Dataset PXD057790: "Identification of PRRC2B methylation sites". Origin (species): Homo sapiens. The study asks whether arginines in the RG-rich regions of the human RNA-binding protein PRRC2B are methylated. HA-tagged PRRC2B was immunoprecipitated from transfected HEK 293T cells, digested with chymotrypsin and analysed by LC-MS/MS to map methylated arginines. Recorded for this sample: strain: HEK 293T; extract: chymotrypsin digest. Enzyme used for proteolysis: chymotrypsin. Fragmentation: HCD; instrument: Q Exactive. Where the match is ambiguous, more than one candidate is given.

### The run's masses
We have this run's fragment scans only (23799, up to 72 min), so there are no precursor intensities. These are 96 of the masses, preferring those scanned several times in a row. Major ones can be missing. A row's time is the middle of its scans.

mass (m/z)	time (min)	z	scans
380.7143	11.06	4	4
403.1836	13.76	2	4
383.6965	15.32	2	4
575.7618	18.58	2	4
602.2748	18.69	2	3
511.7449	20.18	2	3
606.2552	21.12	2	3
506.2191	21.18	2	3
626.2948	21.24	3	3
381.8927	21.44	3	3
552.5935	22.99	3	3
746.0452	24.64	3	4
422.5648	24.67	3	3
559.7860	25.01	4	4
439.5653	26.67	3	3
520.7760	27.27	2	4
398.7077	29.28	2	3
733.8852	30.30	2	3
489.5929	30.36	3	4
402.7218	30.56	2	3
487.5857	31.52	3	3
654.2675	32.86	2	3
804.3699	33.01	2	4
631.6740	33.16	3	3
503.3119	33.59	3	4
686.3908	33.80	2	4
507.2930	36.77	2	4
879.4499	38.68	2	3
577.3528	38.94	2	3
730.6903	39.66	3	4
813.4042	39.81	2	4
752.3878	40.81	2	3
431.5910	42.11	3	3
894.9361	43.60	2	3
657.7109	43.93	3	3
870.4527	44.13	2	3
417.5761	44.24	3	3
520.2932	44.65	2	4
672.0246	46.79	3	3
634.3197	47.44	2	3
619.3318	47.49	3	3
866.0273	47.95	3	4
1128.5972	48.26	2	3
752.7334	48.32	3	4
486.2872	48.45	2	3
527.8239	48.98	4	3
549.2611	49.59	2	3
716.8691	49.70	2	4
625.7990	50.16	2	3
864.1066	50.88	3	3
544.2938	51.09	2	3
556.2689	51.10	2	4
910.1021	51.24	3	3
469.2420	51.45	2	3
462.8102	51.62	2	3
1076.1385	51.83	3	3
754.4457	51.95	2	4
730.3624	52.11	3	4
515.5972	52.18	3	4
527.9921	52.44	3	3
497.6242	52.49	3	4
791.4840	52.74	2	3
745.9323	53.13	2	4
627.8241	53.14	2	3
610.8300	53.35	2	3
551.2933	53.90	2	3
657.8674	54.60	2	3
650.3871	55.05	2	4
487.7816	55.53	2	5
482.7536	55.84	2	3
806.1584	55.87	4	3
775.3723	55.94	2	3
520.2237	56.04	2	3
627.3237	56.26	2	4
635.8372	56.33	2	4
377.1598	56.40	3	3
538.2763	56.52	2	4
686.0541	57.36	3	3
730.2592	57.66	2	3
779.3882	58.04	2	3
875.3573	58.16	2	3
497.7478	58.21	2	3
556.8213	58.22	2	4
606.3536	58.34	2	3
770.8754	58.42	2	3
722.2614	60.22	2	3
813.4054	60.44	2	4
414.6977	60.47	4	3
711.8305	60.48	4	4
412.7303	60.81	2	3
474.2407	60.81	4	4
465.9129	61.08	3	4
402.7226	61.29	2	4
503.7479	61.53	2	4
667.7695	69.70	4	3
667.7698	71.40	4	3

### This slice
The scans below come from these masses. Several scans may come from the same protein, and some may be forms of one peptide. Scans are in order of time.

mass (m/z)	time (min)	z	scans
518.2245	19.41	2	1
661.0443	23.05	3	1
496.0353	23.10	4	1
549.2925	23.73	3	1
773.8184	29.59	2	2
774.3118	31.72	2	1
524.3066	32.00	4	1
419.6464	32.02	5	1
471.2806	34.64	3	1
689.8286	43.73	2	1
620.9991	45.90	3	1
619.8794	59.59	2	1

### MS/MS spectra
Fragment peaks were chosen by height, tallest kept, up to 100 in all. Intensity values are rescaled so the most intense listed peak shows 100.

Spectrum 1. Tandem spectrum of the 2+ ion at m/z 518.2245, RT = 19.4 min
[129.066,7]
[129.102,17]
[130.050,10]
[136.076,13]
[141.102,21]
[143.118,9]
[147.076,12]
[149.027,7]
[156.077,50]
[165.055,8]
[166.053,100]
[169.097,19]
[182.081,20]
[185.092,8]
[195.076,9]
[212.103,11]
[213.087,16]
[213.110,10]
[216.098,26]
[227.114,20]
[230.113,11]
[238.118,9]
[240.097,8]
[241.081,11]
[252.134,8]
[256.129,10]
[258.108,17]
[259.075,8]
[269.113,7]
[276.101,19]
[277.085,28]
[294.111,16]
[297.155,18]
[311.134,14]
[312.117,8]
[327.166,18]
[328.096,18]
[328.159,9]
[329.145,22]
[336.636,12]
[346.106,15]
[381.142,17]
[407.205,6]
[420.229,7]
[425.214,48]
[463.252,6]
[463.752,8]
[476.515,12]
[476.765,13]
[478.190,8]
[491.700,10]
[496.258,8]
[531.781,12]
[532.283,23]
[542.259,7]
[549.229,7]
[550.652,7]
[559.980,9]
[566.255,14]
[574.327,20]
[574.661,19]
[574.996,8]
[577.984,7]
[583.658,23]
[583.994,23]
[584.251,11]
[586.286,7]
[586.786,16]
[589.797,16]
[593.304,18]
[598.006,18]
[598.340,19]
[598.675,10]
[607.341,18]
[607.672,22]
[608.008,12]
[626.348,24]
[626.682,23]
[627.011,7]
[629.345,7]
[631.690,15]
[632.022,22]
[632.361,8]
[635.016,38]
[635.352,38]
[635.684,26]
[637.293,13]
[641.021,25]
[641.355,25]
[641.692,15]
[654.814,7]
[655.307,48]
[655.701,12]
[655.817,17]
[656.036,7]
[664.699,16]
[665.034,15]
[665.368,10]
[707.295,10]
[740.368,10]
Ranking:
1. QEAPSAASQM[+15.9949], almost certain
Ion assignments: 166.05 is y1, 294.11 is y2, 381.14 is y3, 707.30 is y7, 258.11 is b2, 329.15 is b3, 655.31 is b7, 276.10 is y2-H2O, 277.09 is y2-NH3, 240.10 is b2-H2O, 241.08 is b2-NH3, 311.13 is b3-H2O, 312.12 is b3-NH3, 566.26 is b6-H2O, 637.29 is b7-H2O, 230.11 is a2, 238.12 is internal-APS-H2O, 256.13 is internal-APS, 327.17 is internal-APSA, 542.26 is internal-PSAASQ

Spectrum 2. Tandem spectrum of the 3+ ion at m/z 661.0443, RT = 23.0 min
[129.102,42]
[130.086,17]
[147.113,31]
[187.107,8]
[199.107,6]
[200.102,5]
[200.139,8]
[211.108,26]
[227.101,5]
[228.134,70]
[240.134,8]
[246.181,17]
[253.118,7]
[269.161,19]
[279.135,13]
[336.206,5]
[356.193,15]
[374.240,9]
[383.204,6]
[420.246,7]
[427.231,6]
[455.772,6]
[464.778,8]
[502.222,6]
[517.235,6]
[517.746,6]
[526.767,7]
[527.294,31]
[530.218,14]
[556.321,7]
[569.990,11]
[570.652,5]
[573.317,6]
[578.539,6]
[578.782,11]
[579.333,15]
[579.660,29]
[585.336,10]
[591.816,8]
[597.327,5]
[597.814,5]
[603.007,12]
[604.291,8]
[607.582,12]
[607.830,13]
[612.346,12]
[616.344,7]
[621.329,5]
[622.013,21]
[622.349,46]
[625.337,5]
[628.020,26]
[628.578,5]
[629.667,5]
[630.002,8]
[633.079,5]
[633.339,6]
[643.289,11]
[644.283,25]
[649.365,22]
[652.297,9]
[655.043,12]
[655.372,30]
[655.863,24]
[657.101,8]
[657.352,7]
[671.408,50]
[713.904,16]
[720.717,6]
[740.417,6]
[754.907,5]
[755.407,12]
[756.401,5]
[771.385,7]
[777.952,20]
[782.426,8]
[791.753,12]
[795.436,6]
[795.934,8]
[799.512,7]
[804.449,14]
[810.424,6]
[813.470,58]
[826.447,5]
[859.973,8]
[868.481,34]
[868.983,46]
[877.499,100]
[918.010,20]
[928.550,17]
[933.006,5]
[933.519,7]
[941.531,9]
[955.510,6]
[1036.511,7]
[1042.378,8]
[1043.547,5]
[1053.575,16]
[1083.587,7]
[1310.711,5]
Ranking:
1. VQQAKQRVDEKPSLGAVK, almost certain
Ion assignments: 147.11 is y1, 246.18 is y2, 374.24 is y4, 671.41 is y7, 336.21 is y7 2+, 799.51 is y8, 928.55 is y9, 464.78 is y9 2+, 713.90 is y13 2+, 777.95 is y14 2+, 813.47 is y15 2+, 877.50 is y16 2+, 585.34 is y16 3+, 941.53 is y17 2+, 628.02 is y17 3+, 228.13 is b2, 356.19 is b3, 427.23 is b4, 420.25 is b7 2+, 1053.58 is b9, 527.29 is b9 2+, 591.82 is b10 2+, 1310.71 is b11, 655.86 is b11 2+, 804.45 is b14 2+, 868.48 is b16 2+, 918.01 is b17 2+, 129.10 is y1-H2O, 130.09 is y1-NH3, 455.77 is y9-H2O 2+, 868.98 is y16-NH3 2+, 211.11 is b2-NH3, 269.16 is b5-H2O 2+, 795.44 is b14-H2O 2+, 795.93 is b14-NH3 2+, 200.14 is a2, 655.04 is prec-H2O 3+, 655.37 is prec-NH3 3+, 200.10 is internal-QA

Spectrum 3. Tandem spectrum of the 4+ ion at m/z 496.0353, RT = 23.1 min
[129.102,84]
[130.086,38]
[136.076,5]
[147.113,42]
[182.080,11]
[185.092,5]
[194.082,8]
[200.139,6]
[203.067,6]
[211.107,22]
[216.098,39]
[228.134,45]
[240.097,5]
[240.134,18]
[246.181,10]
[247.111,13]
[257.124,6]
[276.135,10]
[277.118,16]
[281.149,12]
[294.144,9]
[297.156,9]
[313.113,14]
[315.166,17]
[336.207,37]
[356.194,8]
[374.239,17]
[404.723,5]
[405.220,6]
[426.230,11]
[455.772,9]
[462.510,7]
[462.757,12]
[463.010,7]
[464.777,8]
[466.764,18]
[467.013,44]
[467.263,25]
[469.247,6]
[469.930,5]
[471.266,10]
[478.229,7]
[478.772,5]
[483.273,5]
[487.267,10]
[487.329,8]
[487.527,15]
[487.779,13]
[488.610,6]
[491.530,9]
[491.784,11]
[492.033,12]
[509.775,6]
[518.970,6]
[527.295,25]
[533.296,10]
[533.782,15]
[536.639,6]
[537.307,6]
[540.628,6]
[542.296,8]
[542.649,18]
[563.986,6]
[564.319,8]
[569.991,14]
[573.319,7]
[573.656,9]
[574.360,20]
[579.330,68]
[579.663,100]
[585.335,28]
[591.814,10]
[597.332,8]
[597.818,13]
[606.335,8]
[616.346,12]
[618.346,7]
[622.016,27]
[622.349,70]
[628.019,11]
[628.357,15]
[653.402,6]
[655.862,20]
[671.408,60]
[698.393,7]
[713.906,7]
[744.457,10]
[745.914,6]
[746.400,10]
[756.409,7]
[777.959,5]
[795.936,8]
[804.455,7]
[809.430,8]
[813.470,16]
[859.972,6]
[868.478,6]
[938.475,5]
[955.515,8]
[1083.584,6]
The same neutral mass as scan 2, in a different charge state and at about the same time. Shared peaks include that scan's y7, y7 2+, y9 2+, y13 2+, y14 2+, y15 2+, y16 3+ and y17 3+.
Ranking:
1. VQQAKQRVDEKPSLGAVK, almost certain
Ion assignments: 147.11 is y1, 246.18 is y2, 374.24 is y4, 487.33 is y5, 574.36 is y6, 671.41 is y7, 336.21 is y7 2+, 464.78 is y9 2+, 713.91 is y13 2+, 777.96 is y14 2+, 518.97 is y14 3+, 813.47 is y15 2+, 542.65 is y15 3+, 585.34 is y16 3+, 628.02 is y17 3+, 471.27 is y17 4+, 228.13 is b2, 356.19 is b3, 527.30 is b9 2+, 591.81 is b10 2+, 655.86 is b11 2+, 469.93 is b12 3+, 804.46 is b14 2+, 536.64 is b14 3+, 868.48 is b16 2+, 129.10 is y1-H2O, 130.09 is y1-NH3, 653.40 is y7-H2O, 455.77 is y9-H2O 2+, 211.11 is b2-NH3, 795.94 is b14-NH3 2+, 859.97 is b16-NH3 2+, 200.14 is a2, 491.53 is prec-H2O 4+, 491.78 is prec-NH3 4+, 492.03 is prec-NH3 4+ 13C, 628.36 is y17 3+ 13C

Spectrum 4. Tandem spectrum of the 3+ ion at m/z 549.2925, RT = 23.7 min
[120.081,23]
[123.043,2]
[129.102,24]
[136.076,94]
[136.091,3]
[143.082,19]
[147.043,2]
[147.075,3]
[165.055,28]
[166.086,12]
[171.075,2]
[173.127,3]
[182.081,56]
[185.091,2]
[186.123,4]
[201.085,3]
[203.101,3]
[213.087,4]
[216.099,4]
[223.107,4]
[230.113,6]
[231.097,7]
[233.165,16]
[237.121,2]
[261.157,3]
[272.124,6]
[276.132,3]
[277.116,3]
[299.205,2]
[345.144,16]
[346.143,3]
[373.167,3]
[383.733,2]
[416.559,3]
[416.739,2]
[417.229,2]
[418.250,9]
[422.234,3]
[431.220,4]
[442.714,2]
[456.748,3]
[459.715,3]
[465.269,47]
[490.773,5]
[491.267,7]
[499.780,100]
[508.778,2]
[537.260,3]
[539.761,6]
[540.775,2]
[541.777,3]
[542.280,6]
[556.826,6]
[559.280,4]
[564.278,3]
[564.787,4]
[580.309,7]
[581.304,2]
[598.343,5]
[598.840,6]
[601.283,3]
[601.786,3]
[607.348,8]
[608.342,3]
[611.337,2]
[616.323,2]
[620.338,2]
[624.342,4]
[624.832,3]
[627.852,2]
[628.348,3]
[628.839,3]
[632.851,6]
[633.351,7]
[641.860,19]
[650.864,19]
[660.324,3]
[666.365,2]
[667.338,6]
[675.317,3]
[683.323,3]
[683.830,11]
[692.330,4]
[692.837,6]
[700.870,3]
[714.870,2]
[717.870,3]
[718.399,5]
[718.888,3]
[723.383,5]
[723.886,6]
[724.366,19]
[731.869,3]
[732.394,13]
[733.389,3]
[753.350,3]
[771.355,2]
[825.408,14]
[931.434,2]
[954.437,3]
Ranking:
1. KGIKKGGVTENTSYY at M+1, highly likely
Ion assignments: 182.08 is y1, 345.14 is y2, 186.12 is b2, 299.21 is b3, 556.83 is b11 2+, 607.35 is b12 2+, 650.86 is b13 2+, 732.39 is b14 2+, 598.34 is b12-H2O 2+, 598.84 is b12-NH3 2+, 641.86 is b13-H2O 2+, 723.89 is b14-NH3 2+, 136.08 is immonium Y

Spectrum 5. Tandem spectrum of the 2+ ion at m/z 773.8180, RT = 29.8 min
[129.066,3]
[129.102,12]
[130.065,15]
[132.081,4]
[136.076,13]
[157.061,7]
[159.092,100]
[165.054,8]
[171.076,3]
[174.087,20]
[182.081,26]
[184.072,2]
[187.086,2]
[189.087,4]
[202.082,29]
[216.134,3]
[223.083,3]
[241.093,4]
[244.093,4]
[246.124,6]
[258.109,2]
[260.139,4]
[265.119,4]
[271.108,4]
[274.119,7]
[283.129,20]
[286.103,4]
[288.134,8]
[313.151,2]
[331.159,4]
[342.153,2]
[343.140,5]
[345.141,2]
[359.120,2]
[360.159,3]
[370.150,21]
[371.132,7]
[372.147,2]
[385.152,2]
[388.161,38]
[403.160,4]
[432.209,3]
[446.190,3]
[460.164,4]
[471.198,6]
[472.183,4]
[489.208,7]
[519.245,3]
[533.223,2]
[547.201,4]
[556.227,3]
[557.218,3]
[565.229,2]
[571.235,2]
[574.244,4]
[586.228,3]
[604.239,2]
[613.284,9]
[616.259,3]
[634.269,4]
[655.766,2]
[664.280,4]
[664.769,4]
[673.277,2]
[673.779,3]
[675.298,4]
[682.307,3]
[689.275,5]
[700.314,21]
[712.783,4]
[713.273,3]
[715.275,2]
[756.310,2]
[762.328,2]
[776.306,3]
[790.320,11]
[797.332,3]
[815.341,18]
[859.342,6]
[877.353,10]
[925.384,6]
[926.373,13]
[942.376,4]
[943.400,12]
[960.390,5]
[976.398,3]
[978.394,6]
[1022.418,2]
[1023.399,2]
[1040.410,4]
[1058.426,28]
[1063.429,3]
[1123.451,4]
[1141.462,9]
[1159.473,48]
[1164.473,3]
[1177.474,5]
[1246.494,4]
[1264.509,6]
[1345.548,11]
Ranking:
1. NSWTDQDSKDSTY, almost certain
Ion assignments: 182.08 is y1, 283.13 is y2, 613.28 is y5, 700.31 is y6, 815.34 is y7, 943.40 is y8, 1058.43 is y9, 1159.47 is y10, 1345.55 is y11, 673.28 is y11 2+, 202.08 is b2, 388.16 is b3, 489.21 is b4, 604.24 is b5, 1177.47 is b10, 1264.51 is b11, 265.12 is y2-H2O, 682.31 is y6-H2O, 797.33 is y7-H2O, 925.38 is y8-H2O, 926.37 is y8-NH3, 1040.41 is y9-H2O, 1141.46 is y10-H2O, 571.24 is y10-H2O 2+, 664.28 is y11-H2O 2+, 664.77 is y11-NH3 2+, 184.07 is b2-H2O, 370.15 is b3-H2O, 371.13 is b3-NH3, 471.20 is b4-H2O, 472.18 is b4-NH3, 586.23 is b5-H2O, 1246.49 is b11-H2O, 174.09 is a2, 171.08 is internal-ST-H2O, 189.09 is internal-ST, 216.13 is internal-SK, 244.09 is internal-DQ, 246.12 is internal-SW-CO, 260.14 is internal-WT-CO, 274.12 is internal-SW, 288.13 is internal-WT, 313.15 is internal-DSK-H2O, 331.16 is internal-DSK, 345.14 is internal-TDQ, 359.12 is internal-DQD, 385.15 is internal-WTD-H2O, 403.16 is internal-WTD, 432.21 is internal-KDST, 446.19 is internal-DSKD, 460.16 is internal-TDQD, 136.08 is immonium Y, 159.09 is immonium W, 673.78 is y11 2+ 13C

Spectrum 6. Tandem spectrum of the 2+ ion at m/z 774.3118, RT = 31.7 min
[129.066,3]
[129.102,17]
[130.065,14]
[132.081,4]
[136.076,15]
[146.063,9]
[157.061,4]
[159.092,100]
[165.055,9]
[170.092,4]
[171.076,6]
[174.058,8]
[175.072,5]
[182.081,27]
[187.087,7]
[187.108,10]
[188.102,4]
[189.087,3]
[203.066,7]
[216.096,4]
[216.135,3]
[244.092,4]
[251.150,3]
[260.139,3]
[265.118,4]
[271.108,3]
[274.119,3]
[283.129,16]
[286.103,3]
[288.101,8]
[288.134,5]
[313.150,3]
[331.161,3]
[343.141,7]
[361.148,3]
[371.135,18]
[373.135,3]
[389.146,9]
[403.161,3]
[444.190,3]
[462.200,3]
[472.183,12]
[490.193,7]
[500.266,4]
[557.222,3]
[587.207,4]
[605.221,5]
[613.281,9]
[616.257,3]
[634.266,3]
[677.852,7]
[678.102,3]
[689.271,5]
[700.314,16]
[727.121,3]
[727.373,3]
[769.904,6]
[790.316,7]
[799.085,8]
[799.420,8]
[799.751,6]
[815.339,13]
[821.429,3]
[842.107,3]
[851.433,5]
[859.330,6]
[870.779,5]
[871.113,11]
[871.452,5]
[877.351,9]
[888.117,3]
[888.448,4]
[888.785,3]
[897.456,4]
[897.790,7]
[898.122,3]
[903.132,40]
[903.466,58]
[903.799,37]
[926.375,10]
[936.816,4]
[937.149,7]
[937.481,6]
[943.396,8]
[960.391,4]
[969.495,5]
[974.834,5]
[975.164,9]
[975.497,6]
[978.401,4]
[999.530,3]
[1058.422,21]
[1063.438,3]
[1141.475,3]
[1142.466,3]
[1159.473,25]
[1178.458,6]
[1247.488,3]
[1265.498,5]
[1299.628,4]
Against scan 5, the neutral mass is about 0.99 Da heavier. Recurring here: scan 5's y1, y2, y5, y6, y7, y8, y9 and y10. Shifted by that mass: scan 5's b2 to 203.07, b3 to 389.15, b4 to 490.19, b5 to 605.22, b10 to 1178.46.
Ranking:
1. N[+0.9840]SWTDQDSKDSTY, almost certain
Ion assignments: 182.08 is y1, 283.13 is y2, 613.28 is y5, 700.31 is y6, 815.34 is y7, 943.40 is y8, 1058.42 is y9, 1159.47 is y10, 203.07 is b2, 389.15 is b3, 490.19 is b4, 605.22 is b5, 1063.44 is b9, 1178.46 is b10, 1265.50 is b11, 265.12 is y2-H2O, 926.38 is y8-NH3, 371.14 is b3-H2O, 472.18 is b4-H2O, 587.21 is b5-H2O, 1247.49 is b11-H2O, 175.07 is a2, 361.15 is a3, 462.20 is a4, 171.08 is internal-ST-H2O, 189.09 is internal-ST, 216.10 is internal-DQ-CO, 216.14 is internal-SK, 244.09 is internal-DQ, 260.14 is internal-WT-CO, 274.12 is internal-SW, 288.13 is internal-WT, 313.15 is internal-DSK-H2O, 331.16 is internal-DSK, 403.16 is internal-WTD, 136.08 is immonium Y, 159.09 is immonium W

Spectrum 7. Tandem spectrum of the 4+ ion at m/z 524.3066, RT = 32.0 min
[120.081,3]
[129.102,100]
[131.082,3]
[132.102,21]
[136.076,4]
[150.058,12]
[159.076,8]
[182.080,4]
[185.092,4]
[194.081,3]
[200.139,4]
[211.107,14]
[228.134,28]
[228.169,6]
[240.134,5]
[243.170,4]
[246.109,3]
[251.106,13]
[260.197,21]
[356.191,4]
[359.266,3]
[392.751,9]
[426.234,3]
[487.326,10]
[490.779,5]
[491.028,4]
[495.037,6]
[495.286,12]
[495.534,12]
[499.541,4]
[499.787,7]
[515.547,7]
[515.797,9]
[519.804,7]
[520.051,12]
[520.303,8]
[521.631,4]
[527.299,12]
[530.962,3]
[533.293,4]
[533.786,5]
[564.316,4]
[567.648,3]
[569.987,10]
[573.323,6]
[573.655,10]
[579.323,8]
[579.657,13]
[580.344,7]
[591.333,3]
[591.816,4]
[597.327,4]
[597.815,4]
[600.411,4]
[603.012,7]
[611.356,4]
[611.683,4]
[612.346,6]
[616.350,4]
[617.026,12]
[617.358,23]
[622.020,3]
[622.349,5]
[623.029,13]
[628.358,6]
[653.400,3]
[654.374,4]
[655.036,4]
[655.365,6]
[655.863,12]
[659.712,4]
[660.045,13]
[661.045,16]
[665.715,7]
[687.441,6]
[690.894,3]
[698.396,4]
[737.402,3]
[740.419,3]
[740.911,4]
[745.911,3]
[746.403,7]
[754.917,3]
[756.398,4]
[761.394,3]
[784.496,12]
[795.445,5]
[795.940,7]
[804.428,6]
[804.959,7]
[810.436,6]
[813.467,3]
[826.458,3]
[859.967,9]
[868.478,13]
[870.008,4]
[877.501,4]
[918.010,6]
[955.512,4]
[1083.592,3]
Compared with scan 3, this peptide measures about 113.09 Da heavier. Recurring here: scan 3's b2, b3, b9 2+, b10 2+, b11 2+ and b16 2+. Shifted by that mass: scan 3's y1 to 260.20 (y2 here), y2 to 359.27 (y3 here), y4 to 487.33 (y5 here), y5 to 600.41 (y6 here), y6 to 687.44 (y7 here).
Ranking:
1. VQQAKQRVDEKPSLGAVKL, almost certain
Ion assignments: 132.10 is y1, 260.20 is y2, 359.27 is y3, 487.33 is y5, 600.41 is y6, 687.44 is y7, 784.50 is y8, 392.75 is y8 2+, 628.36 is y12 2+, 870.01 is y16 2+, 580.34 is y16 3+, 623.03 is y17 3+, 665.72 is y18 3+, 499.54 is y18 4+, 228.13 is b2, 356.19 is b3, 527.30 is b9 2+, 591.82 is b10 2+, 655.86 is b11 2+, 868.48 is b16 2+, 579.32 is b16 3+, 918.01 is b17 2+, 612.35 is b17 3+, 655.04 is b18 3+, 243.17 is y2-NH3, 211.11 is b2-NH3, 795.45 is b14-H2O 2+, 795.94 is b14-NH3 2+, 859.97 is b16-NH3 2+, 200.14 is a2, 519.80 is prec-H2O 4+, 520.05 is prec-NH3 4+, 426.23 is internal-PSLGA, 520.30 is prec-NH3 4+ 13C, 579.66 is b16 3+ 13C, 655.37 is b18 3+ 13C

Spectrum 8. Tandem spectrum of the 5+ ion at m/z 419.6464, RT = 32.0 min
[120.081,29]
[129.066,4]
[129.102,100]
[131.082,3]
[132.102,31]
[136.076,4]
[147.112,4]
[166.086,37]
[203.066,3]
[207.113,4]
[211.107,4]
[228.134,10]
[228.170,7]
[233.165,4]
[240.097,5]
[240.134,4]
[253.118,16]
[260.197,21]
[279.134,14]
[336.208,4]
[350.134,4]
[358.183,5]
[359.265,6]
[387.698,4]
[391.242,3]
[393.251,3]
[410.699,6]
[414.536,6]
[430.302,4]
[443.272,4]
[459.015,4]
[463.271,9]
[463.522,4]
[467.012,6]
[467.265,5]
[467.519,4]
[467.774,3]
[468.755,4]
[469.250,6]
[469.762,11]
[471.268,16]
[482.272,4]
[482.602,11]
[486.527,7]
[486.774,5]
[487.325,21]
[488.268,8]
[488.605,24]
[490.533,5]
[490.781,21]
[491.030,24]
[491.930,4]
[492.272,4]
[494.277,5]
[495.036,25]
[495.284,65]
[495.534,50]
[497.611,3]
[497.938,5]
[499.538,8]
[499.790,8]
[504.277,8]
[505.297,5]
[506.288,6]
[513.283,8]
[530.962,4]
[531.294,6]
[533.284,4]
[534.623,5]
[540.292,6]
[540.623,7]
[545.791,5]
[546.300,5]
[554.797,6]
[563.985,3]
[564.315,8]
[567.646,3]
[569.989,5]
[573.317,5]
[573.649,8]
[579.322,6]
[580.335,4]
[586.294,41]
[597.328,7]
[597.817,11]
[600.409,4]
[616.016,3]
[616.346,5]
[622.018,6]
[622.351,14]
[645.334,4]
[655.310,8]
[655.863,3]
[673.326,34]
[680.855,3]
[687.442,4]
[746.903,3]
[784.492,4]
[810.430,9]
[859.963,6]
The same neutral mass as scan 7, at another charge and at about the same time. Recurring here: that scan's b16 3+, y1, y2, y3, y5, y6, y7 and y8.
Ranking:
1. VQQAKQRVDEKPSLGAVKL, highly likely
Ion assignments: 132.10 is y1, 260.20 is y2, 359.27 is y3, 430.30 is y4, 487.33 is y5, 600.41 is y6, 687.44 is y7, 784.49 is y8, 228.13 is b2, 655.86 is b11 2+, 579.32 is b16 3+, 211.11 is b2-NH3, 859.96 is b16-NH3 2+

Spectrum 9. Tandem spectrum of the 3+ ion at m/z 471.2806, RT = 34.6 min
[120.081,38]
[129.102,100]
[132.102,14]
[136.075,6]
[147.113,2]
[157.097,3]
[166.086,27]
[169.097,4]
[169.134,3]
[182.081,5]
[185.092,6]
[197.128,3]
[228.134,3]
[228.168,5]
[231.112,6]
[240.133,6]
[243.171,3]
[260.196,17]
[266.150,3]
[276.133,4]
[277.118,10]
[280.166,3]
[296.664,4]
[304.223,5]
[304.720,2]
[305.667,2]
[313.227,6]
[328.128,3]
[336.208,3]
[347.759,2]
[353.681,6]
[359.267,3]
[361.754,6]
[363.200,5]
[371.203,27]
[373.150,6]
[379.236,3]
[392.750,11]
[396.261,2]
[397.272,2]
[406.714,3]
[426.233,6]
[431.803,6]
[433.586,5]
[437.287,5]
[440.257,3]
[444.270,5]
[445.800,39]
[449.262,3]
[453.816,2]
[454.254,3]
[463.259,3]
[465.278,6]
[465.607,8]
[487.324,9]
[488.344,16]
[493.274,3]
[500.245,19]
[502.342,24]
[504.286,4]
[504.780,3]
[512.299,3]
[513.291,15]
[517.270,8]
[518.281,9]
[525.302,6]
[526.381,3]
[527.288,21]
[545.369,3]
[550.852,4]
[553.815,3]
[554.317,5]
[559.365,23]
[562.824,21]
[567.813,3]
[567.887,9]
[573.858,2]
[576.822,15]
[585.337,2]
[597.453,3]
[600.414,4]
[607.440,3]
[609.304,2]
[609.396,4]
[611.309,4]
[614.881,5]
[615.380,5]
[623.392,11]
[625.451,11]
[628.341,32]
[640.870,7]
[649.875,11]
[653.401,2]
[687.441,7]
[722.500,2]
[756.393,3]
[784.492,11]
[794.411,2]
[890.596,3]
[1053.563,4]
Relative to scan 8, the neutral mass is about 682.38 Da lighter. Shared peaks include that scan's y1, y2, y3, y5, y7 and y8.
Ranking:
1. RVDEKPSLGAVKL, almost certain
Ion assignments: 132.10 is y1, 260.20 is y2, 359.27 is y3, 487.32 is y5, 687.44 is y7, 784.49 is y8, 392.75 is y8 2+, 371.20 is b3, 500.25 is b4, 628.34 is b5, 363.20 is b6 2+, 406.71 is b7 2+, 463.26 is b8 2+, 1053.56 is b10, 527.29 is b10 2+, 576.82 is b11 2+, 640.87 is b12 2+, 243.17 is y2-NH3, 120.08 is b2-NH3 2+, 611.31 is b5-NH3, 305.67 is b5-H2O 2+, 794.41 is b7-H2O, 454.25 is b8-H2O 2+, 518.28 is b10-H2O 2+, 567.81 is b11-H2O 2+, 465.28 is prec-H2O 3+, 465.61 is prec-NH3 3+, 228.13 is internal-GAV, 426.23 is internal-PSLGA, 525.30 is internal-PSLGAV

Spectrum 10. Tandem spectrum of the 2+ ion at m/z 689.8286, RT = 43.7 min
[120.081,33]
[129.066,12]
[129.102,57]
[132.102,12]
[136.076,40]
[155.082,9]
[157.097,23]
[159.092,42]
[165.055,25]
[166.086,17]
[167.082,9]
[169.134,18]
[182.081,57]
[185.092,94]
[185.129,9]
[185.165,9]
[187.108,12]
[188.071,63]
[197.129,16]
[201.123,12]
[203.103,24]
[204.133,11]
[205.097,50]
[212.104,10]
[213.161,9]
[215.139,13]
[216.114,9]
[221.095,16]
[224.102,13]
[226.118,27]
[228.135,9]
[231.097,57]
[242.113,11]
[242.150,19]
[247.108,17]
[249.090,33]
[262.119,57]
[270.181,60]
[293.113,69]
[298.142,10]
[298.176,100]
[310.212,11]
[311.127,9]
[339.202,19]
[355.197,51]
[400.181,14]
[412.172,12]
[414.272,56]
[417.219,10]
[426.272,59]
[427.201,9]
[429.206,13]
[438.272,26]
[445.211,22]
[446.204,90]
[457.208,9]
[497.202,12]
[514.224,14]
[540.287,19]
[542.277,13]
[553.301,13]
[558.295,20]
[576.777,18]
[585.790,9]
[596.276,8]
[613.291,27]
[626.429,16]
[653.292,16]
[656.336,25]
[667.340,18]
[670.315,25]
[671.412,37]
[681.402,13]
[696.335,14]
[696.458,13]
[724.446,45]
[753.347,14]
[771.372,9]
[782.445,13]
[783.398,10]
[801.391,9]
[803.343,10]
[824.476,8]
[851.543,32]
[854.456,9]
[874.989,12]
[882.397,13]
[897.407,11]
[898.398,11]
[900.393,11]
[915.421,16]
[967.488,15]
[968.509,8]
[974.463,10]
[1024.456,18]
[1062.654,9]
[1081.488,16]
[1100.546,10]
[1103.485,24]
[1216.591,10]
Ranking:
1. [+42.0106]-AALGPSSQNVTEY, almost certain
Ion assignments: 182.08 is y1, 311.13 is y2, 412.17 is y3, 753.35 is y6, 1024.46 is y9, 1081.49 is y10, 185.09 is b2, 298.18 is b3, 355.20 is b4, 967.49 is b10, 293.11 is y2-H2O, 167.08 is b2-H2O, 157.10 is a2, 270.18 is a3, 224.10 is internal-GPS-H2O, 242.11 is internal-GPS, 242.15 is internal-ALG, 339.20 is internal-ALGP, 400.18 is internal-PSSQ, 514.22 is internal-PSSQN, 613.29 is internal-PSSQNV, 136.08 is immonium Y

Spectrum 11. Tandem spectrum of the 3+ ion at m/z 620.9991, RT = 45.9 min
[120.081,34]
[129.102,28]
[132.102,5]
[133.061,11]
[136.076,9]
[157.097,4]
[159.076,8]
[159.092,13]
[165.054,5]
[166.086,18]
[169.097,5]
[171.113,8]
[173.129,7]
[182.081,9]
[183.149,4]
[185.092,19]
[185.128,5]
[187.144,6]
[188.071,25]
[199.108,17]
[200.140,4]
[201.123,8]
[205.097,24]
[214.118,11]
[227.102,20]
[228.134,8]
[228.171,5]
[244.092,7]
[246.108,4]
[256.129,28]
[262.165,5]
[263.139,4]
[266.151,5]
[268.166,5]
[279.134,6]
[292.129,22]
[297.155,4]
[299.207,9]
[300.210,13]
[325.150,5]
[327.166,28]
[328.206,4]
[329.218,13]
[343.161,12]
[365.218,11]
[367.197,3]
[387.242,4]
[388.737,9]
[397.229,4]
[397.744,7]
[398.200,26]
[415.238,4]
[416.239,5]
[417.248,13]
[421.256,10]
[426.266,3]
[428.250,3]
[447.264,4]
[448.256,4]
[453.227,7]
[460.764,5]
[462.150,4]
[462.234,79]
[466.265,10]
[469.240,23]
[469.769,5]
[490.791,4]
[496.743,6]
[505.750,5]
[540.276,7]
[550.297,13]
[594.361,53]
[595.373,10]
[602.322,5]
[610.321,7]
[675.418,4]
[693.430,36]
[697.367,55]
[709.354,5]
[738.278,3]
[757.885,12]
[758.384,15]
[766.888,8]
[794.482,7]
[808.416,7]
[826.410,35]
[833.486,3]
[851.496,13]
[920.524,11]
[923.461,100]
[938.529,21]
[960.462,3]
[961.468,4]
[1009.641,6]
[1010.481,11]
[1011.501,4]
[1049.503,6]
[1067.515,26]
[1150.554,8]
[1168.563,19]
Ranking:
1. KVTPPAVTGSPEFERVF, almost certain
Ion assignments: 166.09 is y1, 421.26 is y3, 550.30 is y4, 697.37 is y5, 826.41 is y6, 923.46 is y7, 462.23 is y7 2+, 505.75 is y8 2+, 1067.52 is y9, 1168.56 is y10, 766.89 is y14 2+, 228.17 is b2, 329.22 is b3, 426.27 is b4, 262.17 is b5 2+, 594.36 is b6, 693.43 is b7, 794.48 is b8, 397.74 is b8 2+, 851.50 is b9, 938.53 is b10, 469.77 is b10 2+, 453.23 is y7-H2O 2+, 496.74 is y8-H2O 2+, 1049.50 is y9-H2O, 1150.55 is y10-H2O, 709.35 is y13-H2O 2+, 757.89 is y14-H2O 2+, 758.38 is y14-NH3 2+, 808.42 is y15-H2O 2+, 675.42 is b7-H2O, 388.74 is b8-H2O 2+, 833.49 is b9-H2O, 417.25 is b9-H2O 2+, 920.52 is b10-H2O, 460.76 is b10-H2O 2+, 157.10 is internal-SP-CO, 159.08 is internal-TG, 169.10 is internal-PA, 171.11 is internal-AV, 173.13 is internal-VT-CO, 185.09 is internal-SP, 199.11 is internal-TP, 201.12 is internal-VT, 227.10 is internal-PE, 246.11 is internal-TGS, 266.15 is internal-PPA, 268.17 is internal-PAV, 343.16 is internal-TGSP, 365.22 is internal-PPAV, 367.20 is internal-TPPA, 466.27 is internal-PPAVT, 120.08 is immonium F

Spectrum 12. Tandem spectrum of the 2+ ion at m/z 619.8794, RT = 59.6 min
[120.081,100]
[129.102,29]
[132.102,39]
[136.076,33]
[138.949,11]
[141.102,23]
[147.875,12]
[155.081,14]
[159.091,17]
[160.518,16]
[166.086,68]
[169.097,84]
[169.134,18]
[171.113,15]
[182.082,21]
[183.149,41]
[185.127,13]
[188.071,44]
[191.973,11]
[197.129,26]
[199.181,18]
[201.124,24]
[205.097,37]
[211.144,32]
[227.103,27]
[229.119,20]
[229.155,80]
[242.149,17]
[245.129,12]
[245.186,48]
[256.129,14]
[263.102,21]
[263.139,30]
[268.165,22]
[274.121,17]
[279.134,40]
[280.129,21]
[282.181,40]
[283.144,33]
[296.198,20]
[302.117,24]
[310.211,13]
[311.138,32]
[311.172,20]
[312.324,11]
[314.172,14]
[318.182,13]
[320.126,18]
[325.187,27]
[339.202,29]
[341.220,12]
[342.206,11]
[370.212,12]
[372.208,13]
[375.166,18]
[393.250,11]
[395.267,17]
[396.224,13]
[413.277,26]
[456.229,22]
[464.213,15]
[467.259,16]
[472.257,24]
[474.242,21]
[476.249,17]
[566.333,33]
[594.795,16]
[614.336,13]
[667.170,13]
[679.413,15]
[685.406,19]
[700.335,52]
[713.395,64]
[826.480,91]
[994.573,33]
Ranking:
1. FPVQAAVIPALL, almost certain
Ion assignments: 132.10 is y1, 245.19 is y2, 413.28 is y4, 245.13 is b2, 472.26 is b4, 614.34 is b6, 713.40 is b7, 826.48 is b8, 994.57 is b10, 395.27 is y4-H2O, 685.41 is a7, 242.15 is internal-AAV, 282.18 is internal-IPA, 310.21 is internal-VIP, 325.19 is internal-PVQ, 396.22 is internal-PVQA, 467.26 is internal-PVQAA, 566.33 is internal-PVQAAV, 120.08 is immonium F

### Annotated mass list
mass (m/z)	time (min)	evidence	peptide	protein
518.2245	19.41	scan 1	QEAPSAASQM[+15.9949]	PRRC2B
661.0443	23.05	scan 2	VQQAKQRVDEKPSLGAVK	PRRC2B
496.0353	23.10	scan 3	VQQAKQRVDEKPSLGAVK	PRRC2B
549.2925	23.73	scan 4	KGIKKGGVTENTSYY at M+1	GTF2F1
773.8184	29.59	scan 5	NSWTDQDSKDSTY	-
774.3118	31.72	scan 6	N[+0.9840]SWTDQDSKDSTY	-
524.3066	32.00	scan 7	VQQAKQRVDEKPSLGAVKL	PRRC2B
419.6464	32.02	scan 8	VQQAKQRVDEKPSLGAVKL	PRRC2B
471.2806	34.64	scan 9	RVDEKPSLGAVKL	PRRC2B
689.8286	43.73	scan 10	[+42.0106]-AALGPSSQNVTEY	GTF2F1
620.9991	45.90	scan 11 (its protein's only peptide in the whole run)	KVTPPAVTGSPEFERVF	MGST2 (rests on one peptide)
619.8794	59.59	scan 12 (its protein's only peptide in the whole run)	FPVQAAVIPALL	DDX51 (rests on one peptide)

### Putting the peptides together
- Scans 1, 2, 3, 7, 8 and 9: 4 peptides of Protein PRRC2B (PRRC2B, Q5JSZ5). These scans cover residues 2183-2211 of its 2229 residues.
- Scans 4 and 10: 2 peptides of General transcription factor IIF subunit 1 (GTF2F1, P35269). These scans cover residues 2-14 and 111-125 of its 517 residues.